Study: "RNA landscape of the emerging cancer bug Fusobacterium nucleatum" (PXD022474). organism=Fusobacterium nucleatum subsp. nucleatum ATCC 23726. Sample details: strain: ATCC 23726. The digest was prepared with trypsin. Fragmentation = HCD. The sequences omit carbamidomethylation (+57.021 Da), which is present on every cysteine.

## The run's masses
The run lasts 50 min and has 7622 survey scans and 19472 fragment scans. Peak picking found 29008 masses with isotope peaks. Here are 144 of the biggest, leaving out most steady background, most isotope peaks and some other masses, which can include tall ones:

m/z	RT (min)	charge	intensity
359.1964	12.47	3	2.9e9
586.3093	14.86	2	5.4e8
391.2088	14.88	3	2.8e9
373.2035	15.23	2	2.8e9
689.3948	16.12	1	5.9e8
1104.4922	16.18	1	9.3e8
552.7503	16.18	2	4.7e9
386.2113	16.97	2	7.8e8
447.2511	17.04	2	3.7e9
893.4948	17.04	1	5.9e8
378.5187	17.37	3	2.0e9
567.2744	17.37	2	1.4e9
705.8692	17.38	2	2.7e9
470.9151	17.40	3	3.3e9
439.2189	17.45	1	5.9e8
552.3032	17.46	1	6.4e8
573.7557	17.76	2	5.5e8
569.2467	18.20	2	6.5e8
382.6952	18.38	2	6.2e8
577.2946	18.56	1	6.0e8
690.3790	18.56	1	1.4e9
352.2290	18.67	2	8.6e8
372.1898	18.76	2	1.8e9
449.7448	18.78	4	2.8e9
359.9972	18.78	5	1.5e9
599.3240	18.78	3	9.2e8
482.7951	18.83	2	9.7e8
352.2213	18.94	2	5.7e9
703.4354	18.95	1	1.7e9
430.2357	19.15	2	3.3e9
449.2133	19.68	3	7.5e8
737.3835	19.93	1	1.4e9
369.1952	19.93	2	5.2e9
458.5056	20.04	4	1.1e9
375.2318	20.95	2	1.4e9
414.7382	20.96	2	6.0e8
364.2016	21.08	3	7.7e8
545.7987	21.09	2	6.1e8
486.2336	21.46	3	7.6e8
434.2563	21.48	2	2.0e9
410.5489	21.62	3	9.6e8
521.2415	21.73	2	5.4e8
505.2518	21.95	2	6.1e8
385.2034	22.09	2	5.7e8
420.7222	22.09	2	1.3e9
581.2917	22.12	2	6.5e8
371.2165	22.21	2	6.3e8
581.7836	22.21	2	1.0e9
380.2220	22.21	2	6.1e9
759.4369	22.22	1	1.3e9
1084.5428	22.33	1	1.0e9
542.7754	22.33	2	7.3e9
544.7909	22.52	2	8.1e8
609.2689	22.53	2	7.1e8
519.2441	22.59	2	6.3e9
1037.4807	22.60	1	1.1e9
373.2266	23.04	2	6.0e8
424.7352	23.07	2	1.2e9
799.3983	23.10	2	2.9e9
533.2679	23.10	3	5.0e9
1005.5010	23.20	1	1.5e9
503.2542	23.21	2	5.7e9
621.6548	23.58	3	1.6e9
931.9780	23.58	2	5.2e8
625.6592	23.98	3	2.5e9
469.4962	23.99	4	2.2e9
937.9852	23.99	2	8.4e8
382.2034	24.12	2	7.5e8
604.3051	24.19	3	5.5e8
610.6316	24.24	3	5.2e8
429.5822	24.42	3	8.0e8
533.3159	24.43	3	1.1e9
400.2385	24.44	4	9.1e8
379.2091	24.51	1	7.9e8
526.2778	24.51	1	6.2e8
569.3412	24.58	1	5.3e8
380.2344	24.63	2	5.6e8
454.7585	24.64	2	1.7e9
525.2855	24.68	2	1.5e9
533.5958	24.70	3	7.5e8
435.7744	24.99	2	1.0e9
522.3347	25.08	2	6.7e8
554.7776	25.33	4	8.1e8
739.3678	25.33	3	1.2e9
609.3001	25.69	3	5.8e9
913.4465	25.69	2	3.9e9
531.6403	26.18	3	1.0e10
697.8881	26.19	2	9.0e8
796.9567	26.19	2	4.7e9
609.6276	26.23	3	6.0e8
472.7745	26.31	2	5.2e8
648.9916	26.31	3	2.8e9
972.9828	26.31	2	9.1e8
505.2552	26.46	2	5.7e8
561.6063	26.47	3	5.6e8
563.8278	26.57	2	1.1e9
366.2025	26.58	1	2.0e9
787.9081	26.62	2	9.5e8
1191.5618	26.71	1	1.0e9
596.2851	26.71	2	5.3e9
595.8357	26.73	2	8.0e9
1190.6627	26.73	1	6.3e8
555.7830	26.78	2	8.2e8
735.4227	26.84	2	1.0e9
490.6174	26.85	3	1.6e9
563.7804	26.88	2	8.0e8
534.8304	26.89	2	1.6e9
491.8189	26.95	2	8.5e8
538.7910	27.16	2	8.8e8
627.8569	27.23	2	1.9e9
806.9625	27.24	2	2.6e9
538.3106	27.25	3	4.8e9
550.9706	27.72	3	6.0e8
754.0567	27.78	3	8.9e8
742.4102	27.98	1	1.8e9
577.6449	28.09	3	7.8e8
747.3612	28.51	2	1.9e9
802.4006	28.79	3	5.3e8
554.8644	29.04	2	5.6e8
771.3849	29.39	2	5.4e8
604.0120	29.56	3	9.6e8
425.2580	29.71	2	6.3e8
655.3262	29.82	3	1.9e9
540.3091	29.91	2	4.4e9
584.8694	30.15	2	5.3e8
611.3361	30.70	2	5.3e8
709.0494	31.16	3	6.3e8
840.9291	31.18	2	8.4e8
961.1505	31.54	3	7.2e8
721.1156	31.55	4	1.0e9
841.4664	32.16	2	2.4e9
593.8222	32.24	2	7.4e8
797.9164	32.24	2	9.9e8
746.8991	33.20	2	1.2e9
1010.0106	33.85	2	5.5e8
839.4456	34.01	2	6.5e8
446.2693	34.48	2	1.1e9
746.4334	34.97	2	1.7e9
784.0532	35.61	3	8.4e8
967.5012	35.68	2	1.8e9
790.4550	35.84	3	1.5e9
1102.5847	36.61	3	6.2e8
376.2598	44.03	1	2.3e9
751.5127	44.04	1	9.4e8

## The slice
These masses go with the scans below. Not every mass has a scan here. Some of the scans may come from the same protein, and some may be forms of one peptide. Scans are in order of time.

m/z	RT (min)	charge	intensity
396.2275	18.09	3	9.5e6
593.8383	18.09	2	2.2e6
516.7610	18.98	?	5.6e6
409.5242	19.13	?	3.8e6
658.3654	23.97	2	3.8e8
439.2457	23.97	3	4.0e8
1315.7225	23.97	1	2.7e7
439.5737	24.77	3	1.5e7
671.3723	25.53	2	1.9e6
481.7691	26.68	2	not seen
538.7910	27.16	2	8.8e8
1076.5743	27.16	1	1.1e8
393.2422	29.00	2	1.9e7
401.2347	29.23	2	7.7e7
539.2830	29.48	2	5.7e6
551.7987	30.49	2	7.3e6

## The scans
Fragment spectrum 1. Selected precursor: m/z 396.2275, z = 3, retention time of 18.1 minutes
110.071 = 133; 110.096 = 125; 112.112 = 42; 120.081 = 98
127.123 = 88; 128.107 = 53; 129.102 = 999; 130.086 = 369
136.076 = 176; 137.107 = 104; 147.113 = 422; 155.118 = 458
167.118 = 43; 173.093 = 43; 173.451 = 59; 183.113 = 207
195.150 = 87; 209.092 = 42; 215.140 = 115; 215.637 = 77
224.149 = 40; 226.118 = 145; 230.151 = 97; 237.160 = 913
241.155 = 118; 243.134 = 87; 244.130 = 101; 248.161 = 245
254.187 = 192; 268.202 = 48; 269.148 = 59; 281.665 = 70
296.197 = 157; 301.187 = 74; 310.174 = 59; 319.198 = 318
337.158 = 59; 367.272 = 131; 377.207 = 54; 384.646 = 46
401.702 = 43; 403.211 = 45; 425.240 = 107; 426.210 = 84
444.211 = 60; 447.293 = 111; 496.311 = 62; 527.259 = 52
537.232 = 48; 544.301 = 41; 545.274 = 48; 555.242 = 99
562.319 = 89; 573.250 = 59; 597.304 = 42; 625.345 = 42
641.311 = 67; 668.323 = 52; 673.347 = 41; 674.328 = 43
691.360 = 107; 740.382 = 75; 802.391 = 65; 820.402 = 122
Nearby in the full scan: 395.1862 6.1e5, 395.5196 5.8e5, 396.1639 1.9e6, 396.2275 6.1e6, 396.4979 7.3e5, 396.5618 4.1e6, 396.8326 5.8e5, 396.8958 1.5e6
Peak labels: y1-H2O (129.102); b2-NH3 (237.160); y1 (147.113); y1-NH3 (130.086); y3 (319.198); y2 (248.161); b2 (254.187); b3 (367.272); y7 (820.402); int IE-CO (215.140); y4 (447.293); y6 (691.360); int DK (244.130); y2-H2O (230.151); y5 (562.319); int IE (243.134); y4-NH3^2 (215.637); b6 (740.382); y3-H2O (301.187); y5^2 (281.665); y7-H2O (802.391); b4 (496.311); int EDKA (444.211); y7-H2O^2 (401.702); y6-NH3 (674.328); int AT (173.093); b5 (625.345); y5-H2O (544.301); y6-H2O (673.347); y4^2 (224.149)
Candidate sequences:
1. (+26.02)-VKIEEDKATK 90%

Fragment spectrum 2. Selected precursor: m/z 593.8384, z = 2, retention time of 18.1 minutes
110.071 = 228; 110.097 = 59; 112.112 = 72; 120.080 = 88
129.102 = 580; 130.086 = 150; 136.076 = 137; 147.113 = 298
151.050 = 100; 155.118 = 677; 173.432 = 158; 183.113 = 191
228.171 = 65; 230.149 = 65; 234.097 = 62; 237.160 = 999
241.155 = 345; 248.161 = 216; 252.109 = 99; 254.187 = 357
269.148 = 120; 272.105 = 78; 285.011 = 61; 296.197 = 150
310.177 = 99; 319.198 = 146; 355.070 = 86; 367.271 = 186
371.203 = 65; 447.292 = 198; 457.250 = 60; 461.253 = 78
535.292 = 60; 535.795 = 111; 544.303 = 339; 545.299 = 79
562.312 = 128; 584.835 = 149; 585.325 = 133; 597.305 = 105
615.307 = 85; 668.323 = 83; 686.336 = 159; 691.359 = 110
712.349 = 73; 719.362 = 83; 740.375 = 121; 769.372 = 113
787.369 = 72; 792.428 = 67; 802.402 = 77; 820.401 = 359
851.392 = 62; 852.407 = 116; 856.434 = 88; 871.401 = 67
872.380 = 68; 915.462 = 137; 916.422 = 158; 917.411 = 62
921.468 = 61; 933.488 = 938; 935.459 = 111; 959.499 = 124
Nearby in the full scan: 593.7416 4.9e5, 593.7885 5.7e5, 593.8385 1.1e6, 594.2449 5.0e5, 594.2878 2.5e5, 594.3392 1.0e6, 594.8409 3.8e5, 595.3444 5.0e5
Same neutral mass as scan 1, in a different charge state and at about the same time. Shared peaks include that scan's b6, y1, y2, y3, y4, y5, y6 and y7.
Peak labels: b2-NH3 (237.160); y8 (933.488); y1-H2O (129.102); y7 (820.401); b2 (254.187); y5-H2O (544.303); y1 (147.113); y2 (248.161); y4 (447.292); b3 (367.271); y1-NH3 (130.086); prec-H2O^2 (584.835); y3 (319.198); y8-H2O (915.462); prec-NH3^2 (585.325); y5 (562.312); b6 (740.375); y6 (691.359); y5-NH3 (545.299); b8-H2O^2 (461.253); y7-H2O (802.402); y2-H2O (230.149)
Candidate sequences:
1. (+26.02)-VKIEEDKATK 75%

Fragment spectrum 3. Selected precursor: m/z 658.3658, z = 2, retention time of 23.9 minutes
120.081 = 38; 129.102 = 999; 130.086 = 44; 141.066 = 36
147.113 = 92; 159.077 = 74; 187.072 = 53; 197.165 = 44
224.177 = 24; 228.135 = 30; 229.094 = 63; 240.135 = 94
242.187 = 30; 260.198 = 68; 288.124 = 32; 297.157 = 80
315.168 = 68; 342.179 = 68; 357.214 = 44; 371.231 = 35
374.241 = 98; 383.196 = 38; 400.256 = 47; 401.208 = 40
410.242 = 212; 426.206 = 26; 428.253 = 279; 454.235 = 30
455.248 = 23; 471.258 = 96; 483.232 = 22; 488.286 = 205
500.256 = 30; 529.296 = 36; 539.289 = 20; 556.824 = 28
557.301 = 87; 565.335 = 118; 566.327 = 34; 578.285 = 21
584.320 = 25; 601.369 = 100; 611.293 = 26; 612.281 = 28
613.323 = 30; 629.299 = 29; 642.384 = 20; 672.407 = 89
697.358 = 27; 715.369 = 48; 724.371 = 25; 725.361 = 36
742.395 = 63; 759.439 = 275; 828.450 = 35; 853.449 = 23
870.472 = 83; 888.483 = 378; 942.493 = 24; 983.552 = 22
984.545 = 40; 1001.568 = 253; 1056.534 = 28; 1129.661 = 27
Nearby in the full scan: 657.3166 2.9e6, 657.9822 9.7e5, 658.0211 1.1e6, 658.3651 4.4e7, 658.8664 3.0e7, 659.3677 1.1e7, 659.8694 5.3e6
Peak labels: y1-H2O (129.102); y8 (888.483); b4 (428.253); y7 (759.439); y9 (1001.568); b4-H2O (410.242); y4 (488.286); y10^2 (565.335); y5 (601.369); y3 (374.241); y4-NH3 (471.258); y1 (147.113); y6 (672.407); b5 (557.301); y8-H2O (870.472); b3-H2O (297.157); a2 (159.077); b3 (315.168); y2 (260.198); int INN (342.179); int NN (229.094); b2 (187.072); b7 (715.369); a4 (400.256); y1-NH3 (130.086); y3-NH3 (357.214); y9-NH3 (984.545); int LESA (401.208); int EKL (371.231); b8 (828.450); y2-H2O (242.187); int IN (228.135); y10-NH3^2 (556.824); b10 (1056.534); b7-H2O (697.358); y10 (1129.661); b9 (942.493); y9-H2O (983.552); b5-H2O (539.289)
Candidate sequences:
1. GEKLESAINNLK 99%

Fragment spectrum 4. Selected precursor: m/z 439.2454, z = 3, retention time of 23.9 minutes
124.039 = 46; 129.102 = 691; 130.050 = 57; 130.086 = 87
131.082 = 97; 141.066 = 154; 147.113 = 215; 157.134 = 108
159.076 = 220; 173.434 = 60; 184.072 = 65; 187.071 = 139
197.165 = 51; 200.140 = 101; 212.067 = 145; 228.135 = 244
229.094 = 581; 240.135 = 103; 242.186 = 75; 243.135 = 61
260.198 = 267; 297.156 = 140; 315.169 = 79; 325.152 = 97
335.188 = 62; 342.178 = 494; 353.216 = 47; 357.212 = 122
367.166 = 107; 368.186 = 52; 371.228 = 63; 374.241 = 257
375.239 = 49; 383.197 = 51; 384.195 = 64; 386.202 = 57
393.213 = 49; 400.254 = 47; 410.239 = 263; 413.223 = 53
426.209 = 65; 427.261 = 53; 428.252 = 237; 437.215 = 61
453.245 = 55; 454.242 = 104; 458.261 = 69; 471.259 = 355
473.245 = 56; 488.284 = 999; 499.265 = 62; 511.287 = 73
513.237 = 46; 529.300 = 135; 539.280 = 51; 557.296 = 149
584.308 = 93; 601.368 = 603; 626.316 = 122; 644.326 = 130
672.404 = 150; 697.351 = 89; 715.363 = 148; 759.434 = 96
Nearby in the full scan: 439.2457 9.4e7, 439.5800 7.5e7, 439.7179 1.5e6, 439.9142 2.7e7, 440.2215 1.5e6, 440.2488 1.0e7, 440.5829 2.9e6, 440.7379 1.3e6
The same neutral mass as scan 3, at another charge and at about the same time. The peaks in common include that scan's b7, y1, y2, y3, y4, y5, y6 and y7.
Peak labels: y4 (488.284); y1-H2O (129.102); y5 (601.368); int NN (229.094); int INN (342.178); y4-NH3 (471.259); y2 (260.198); b4-H2O (410.239); y3 (374.241); int IN (228.135); b4 (428.252); a2 (159.076); y1 (147.113); y6 (672.404); b5 (557.296); b7 (715.363); b3-H2O (297.156); b2 (187.071); a5 (529.300); b6 (644.326); y3-NH3 (357.212); b6-H2O (626.316); int IN-CO (200.140); y7 (759.434); b7-H2O (697.351); y1-NH3 (130.086); b3 (315.169); y2-H2O (242.186); int KLES (458.261); int EKL (371.228); int LE (243.135); int SAIN (386.202); b5-H2O (539.280); a4 (400.254)
Candidate sequences:
1. GEKLESAINNLK 99%

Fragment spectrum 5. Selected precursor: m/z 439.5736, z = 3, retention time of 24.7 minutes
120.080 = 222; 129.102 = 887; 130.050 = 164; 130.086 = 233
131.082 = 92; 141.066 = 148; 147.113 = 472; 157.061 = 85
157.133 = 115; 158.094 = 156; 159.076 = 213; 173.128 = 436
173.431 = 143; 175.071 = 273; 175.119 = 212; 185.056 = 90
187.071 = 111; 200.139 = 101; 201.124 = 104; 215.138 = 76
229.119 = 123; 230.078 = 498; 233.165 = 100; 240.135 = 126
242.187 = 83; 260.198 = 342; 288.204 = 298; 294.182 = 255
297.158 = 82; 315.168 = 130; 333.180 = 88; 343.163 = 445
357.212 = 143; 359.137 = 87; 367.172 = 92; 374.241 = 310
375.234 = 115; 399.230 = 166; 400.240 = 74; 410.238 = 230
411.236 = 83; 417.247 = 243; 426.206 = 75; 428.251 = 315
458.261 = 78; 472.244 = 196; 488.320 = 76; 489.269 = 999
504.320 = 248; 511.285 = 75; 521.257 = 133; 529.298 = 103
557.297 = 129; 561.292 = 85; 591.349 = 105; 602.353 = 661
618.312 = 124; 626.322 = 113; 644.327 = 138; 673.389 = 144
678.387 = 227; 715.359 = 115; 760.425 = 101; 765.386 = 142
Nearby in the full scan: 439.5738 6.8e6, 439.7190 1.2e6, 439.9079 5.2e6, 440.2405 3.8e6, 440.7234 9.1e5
Relative to scan 3, the neutral mass is about 0.98 Da heavier. Shared peaks include scan 3's b2, b3, b4, b5, b7, y1, y2 and y3. Moved by the same mass: that scan's y4 to 489.269, y5 to 602.353, y6 to 673.389, y7 to 760.425.
Peak labels: y4 (489.269); y1-H2O (129.102); y5 (602.353); int N(+0.98)N (230.078); y1 (147.113); int IN(+0.98)N (343.163); y2 (260.198); b4 (428.251); y3 (374.241); y1-NH3 (130.086); b4-H2O (410.238); a2 (159.076); b9^2 (472.244); y6 (673.389); y3-NH3 (357.212); b6 (644.327); b3 (315.168); b5 (557.297); int IN(+0.98) (229.119); b7 (715.359); b6-H2O (626.322); b2 (187.071); int IN(+0.98)-CO (201.124); a5 (529.298); y7 (760.425); y2-H2O (242.187); b3-H2O (297.158); int KLES (458.261)
Candidate sequences:
1. GEKLESAIN(+0.98)NLK 80%
2. GEKLESAINN(+0.98)LK 15%
The doubt is over which residue is modified.

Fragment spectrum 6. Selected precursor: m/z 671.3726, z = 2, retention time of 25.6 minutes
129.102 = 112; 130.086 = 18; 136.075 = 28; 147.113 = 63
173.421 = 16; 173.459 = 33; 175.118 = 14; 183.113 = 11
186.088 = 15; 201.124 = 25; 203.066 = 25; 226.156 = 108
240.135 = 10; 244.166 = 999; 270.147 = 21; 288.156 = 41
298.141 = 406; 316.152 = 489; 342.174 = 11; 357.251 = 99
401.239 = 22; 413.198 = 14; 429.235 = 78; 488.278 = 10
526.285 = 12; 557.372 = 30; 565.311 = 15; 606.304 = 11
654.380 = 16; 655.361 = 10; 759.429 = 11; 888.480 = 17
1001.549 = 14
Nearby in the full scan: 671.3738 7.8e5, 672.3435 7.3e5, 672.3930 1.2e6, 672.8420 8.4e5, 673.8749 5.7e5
Peak labels: y1-H2O (129.102); y1 (147.113); y1-NH3 (130.086); y8 (888.480); y9 (1001.549); y7 (759.429); y6-NH3 (655.361); y4 (488.278)
Candidate sequences:
1. (+26.02)-GEKLESAINNLK 35%

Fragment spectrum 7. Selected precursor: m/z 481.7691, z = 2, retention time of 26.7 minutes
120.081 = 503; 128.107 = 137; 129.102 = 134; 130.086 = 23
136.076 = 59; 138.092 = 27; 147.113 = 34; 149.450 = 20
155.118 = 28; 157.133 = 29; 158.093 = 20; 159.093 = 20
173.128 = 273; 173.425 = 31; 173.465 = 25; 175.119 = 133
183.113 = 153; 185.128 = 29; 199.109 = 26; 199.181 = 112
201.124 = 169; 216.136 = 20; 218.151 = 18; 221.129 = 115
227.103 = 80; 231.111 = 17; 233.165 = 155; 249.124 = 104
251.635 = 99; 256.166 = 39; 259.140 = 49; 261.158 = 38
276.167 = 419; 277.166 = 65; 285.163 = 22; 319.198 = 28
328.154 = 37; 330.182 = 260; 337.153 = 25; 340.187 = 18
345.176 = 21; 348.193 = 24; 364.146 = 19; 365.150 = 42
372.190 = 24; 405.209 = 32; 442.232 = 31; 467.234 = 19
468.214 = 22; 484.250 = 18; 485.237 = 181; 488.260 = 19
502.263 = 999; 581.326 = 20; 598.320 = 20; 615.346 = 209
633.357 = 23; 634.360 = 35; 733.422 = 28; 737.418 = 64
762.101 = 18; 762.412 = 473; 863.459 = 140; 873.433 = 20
Peak labels: y4 (502.263); imm(F) (120.081); y6 (762.412); y2 (276.167); a2 (173.128); b3-H2O (330.182); y5 (615.346); y4-NH3 (485.237); b2 (201.124); int FI-CO (233.165); b2-H2O (183.113); y7 (863.459); y1 (175.119); int TF-CO (221.129); int TF (249.124); y4^2 (251.635); int PE (227.103); y2-NH3 (259.140); int FI (261.158); y3 (405.209); int PE-CO (199.109); b3 (348.193); y1-NH3 (158.093); y5-NH3 (598.320); int IPE (340.187); y4-H2O (484.250); int TF-H2O (231.111)
Candidate sequences:
1. VTFIPETR 99%

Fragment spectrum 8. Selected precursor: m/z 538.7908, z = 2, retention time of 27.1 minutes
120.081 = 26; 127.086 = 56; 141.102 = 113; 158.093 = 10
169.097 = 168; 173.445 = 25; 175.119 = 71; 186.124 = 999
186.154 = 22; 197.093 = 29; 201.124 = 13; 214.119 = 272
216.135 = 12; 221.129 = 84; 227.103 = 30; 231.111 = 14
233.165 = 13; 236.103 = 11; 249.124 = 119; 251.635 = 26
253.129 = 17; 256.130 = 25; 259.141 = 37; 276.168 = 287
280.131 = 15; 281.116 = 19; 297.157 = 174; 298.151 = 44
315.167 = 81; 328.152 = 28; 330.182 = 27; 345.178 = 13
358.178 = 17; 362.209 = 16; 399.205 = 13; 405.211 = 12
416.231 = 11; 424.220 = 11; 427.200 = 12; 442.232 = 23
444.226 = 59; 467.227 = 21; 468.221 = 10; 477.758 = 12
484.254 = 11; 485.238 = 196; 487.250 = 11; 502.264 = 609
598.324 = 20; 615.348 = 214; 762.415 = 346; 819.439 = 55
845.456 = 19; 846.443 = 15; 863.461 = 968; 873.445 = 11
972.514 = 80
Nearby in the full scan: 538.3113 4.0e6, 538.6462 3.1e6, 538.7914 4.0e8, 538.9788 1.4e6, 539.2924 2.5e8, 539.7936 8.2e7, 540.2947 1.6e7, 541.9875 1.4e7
Compared with scan 7, the neutral mass is about 114.04 Da heavier. The peaks in common include scan 7's y1, y2, y3, y4, y4^2, y5, y6 and y7. Shifted by that mass: scan 7's b2 to 315.167 (b3 here).
Peak labels: a2 (186.124); y7 (863.461); y4 (502.264); y6 (762.415); y2 (276.168); b2 (214.119); y5 (615.348); y4-NH3 (485.238); b3-H2O (297.157); int TF (249.124); int TF-CO (221.129); b3 (315.167); y1 (175.119); b4-H2O (444.226); y2-NH3 (259.141); int PE (227.103); b2-NH3 (197.093); int PET (328.152); y4^2 (251.635); imm(F) (120.081); y5-NH3 (598.324); y7-H2O (845.456); int TFI (362.209); y7-NH3 (846.443); int TF-H2O (231.111); int VT (201.124); y3 (405.211); y4-H2O (484.254); y1-NH3 (158.093)
Candidate sequences:
1. NVTFIPETR 99%

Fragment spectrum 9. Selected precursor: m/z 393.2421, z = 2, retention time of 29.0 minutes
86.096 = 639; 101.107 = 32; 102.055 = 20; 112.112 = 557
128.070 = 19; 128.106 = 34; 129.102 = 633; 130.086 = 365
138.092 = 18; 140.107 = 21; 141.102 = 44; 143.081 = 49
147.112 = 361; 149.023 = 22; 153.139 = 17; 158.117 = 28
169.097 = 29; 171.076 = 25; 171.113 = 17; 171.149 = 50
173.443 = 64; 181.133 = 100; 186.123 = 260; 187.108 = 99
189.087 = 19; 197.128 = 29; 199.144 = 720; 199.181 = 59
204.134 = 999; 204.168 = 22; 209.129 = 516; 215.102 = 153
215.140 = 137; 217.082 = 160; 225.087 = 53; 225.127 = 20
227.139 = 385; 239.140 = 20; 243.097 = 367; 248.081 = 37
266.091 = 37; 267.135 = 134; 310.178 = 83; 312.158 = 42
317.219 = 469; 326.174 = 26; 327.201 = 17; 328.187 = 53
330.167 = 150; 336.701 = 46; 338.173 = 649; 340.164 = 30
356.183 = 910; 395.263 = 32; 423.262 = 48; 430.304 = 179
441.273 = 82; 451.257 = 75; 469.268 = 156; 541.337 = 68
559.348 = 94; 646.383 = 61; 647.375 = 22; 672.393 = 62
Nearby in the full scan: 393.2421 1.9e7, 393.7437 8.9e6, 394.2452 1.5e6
Peak labels: y2 (204.134); b3 (356.183); a2 (199.144); b3-H2O (338.173); imm(L/I) (86.096); y1-H2O (129.102); a1 (112.112); b2-H2O (209.129); y3 (317.219); b2 (227.139); y1-NH3 (130.086); y1 (147.112); y2-H2O (186.123); y4 (430.304); int SE (217.082); b4 (469.268); int SEL (330.167); y2-NH3 (187.108); y5 (559.348); a4 (441.273); b4-H2O (451.257); y5-H2O (541.337); y6 (646.383); a3 (328.187); int SEL-H2O (312.158); imm(K) (101.107); b1 (140.107); imm(E) (102.055); int SE-CO (189.087); int LG (171.113)
Candidate sequences:
1. (+26.02)-LSELLGK 90%

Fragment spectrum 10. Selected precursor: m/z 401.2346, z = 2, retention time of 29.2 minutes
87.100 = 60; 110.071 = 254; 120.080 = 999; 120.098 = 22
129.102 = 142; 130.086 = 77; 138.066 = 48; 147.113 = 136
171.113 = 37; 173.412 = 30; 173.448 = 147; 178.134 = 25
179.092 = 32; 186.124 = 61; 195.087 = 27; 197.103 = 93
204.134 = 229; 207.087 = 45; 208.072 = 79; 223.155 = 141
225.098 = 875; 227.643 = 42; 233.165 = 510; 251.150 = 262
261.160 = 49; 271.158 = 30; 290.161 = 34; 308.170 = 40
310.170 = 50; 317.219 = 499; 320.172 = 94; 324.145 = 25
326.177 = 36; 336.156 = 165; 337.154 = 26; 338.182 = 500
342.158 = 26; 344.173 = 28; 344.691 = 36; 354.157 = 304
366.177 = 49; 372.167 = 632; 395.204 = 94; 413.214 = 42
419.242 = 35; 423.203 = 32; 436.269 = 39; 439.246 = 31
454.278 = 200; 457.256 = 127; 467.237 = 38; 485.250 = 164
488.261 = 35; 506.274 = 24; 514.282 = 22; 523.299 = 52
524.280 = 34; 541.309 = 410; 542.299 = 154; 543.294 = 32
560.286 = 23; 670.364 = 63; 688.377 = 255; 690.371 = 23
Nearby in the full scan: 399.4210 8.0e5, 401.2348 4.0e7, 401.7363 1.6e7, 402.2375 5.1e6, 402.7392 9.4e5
Peak labels: imm(F) (120.080); int SH (225.098); int FSH (372.167); a2 (233.165); int SHL (338.182); y3 (317.219); y5 (541.309); int FSH-H2O (354.157); int HL (251.150); y6 (688.377); imm(H) (110.071); y2 (204.134); y4 (454.278); b4 (485.250); y1-H2O (129.102); int HL-CO (223.155); y1 (147.113); a4 (457.256); int SHLG (395.204); int SHL-H2O (320.172); int SH-CO (197.103); y1-NH3 (130.086); y6-H2O (670.364); y2-H2O (186.124); y5-H2O (523.299); b2 (261.160); int SH-H2O (207.087); y4^2 (227.643); int HLG (308.170); y4-H2O (436.269); b4-H2O (467.237); int LG (171.113); y6^2 (344.691); y5-NH3 (524.280); y5^2 (271.158)
Candidate sequences:
1. LFSHLGK 99%

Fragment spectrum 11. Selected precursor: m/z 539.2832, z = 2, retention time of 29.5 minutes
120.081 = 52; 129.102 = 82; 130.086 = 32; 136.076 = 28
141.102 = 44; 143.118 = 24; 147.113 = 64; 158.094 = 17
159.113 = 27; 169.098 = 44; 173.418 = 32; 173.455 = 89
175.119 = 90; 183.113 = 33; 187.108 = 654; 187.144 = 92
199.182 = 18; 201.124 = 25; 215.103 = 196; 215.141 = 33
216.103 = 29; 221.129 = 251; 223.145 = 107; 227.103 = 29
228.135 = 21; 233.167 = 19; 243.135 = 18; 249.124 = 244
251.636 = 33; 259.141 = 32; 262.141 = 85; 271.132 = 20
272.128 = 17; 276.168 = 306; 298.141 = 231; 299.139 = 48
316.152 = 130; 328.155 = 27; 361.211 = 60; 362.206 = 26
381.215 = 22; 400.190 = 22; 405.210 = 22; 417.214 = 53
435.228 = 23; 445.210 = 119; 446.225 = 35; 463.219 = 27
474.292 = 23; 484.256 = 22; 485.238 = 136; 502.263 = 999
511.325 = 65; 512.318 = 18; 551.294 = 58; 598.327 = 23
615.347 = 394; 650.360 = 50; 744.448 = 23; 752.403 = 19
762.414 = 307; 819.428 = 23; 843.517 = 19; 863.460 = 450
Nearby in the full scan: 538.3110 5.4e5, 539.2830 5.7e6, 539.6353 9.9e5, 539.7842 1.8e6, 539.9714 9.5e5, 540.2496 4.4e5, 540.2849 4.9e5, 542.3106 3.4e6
Compared with scan 8, this peptide measures about 0.98 Da heavier. Recurring here: that scan's y1, y2, y3, y4, y4^2, y5, y6 and y7. Moved by the same mass: scan 8's b2 to 215.103, b3 to 316.152.
Peak labels: y4 (502.263); a2 (187.108); y7 (863.460); y5 (615.347); y6 (762.414); y2 (276.168); int TF-CO (221.129); int TF (249.124); b3-H2O (298.141); b2 (215.103); y4-NH3 (485.238); b3 (316.152); b4-H2O (445.210); y1 (175.119); imm(F) (120.081); y4^2 (251.636); int VT-H2O (183.113); y2-NH3 (259.141); int PE (227.103); b4 (463.219); int TFI (362.206); int VT (201.124); a4 (435.228); y3 (405.210); y4-H2O (484.256); y1-NH3 (158.094)
Candidate sequences:
1. N(+0.98)VTFIPETR 99%

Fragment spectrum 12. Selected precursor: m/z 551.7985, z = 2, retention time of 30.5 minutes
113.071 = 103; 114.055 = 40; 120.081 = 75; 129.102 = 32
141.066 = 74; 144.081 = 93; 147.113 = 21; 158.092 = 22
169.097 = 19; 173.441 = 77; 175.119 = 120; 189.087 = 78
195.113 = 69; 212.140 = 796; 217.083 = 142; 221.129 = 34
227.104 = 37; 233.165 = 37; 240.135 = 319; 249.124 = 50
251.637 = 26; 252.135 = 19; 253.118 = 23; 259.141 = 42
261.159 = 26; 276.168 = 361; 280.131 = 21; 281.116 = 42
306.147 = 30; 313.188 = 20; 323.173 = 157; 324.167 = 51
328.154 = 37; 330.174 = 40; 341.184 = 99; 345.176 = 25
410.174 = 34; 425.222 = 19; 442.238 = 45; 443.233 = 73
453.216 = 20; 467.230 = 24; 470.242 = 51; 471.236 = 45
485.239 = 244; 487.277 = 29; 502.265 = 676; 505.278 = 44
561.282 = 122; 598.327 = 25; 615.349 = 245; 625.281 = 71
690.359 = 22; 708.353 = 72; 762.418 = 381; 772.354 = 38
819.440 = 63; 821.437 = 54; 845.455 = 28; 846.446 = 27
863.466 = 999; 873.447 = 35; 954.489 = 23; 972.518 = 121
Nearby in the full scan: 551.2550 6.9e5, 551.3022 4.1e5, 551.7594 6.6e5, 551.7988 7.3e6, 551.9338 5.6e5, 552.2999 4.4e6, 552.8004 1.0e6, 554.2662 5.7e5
Relative to scan 8, the neutral mass is about 26.02 Da heavier. Recurring here: that scan's y1, y2, y4, y4^2, y5, y6 and y7. Moved by the same mass: that scan's b2 to 240.135, b3 to 341.184.
Peak labels: y7 (863.466); a2 (212.140); y4 (502.265); y6 (762.418); y2 (276.168); b2 (240.135); y5 (615.349); y4-NH3 (485.239); b3-H2O (323.173); y1 (175.119); a1 (113.071); b3 (341.184); imm(F) (120.081); b1 (141.066); b4-H2O (470.242); int TF (249.124); y2-NH3 (259.141); int PE (227.104); int PET (328.154); int FI-CO (233.165); int TF-CO (221.129); y7-H2O (845.455); y7-NH3 (846.446); y4^2 (251.637); int FI (261.159); y5-NH3 (598.327); y1-NH3 (158.092); a3 (313.188)
Candidate sequences:
1. (+26.02)-NVTFIPETR 90%

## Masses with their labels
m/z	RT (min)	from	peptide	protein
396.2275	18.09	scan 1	(+26.02)-VKIEEDKATK	pgk
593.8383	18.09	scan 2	(+26.02)-VKIEEDKATK (uncertain)	pgk, if the peptide is right
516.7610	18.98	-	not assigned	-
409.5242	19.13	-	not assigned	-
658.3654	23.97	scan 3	GEKLESAINNLK	pgk
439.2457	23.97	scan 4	GEKLESAINNLK	pgk
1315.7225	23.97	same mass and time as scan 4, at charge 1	GEKLESAINNLK	pgk
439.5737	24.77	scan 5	GEKLESAIN(+0.98)NLK (site uncertain)	pgk
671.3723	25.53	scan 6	(+26.02)-GEKLESAINNLK (only a guess)	pgk, if the peptide is right
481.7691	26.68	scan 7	VTFIPETR	pgk
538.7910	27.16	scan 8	NVTFIPETR	pgk
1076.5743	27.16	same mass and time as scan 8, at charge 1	NVTFIPETR	pgk
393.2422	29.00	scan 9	(+26.02)-LSELLGK	pgk
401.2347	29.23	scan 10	LFSHLGK	pgk
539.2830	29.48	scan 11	N(+0.98)VTFIPETR	pgk
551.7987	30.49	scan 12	(+26.02)-NVTFIPETR	pgk

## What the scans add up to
- Scans 1, 3, 4, 5, 7, 8, 9, 10, 11 and 12: 6 peptides of Phosphoglycerate kinase (pgk, Q8RFN7). These scans cover residues 55-71 and 80-107 of its 398 residues. Scans 2 and 6 may belong here too.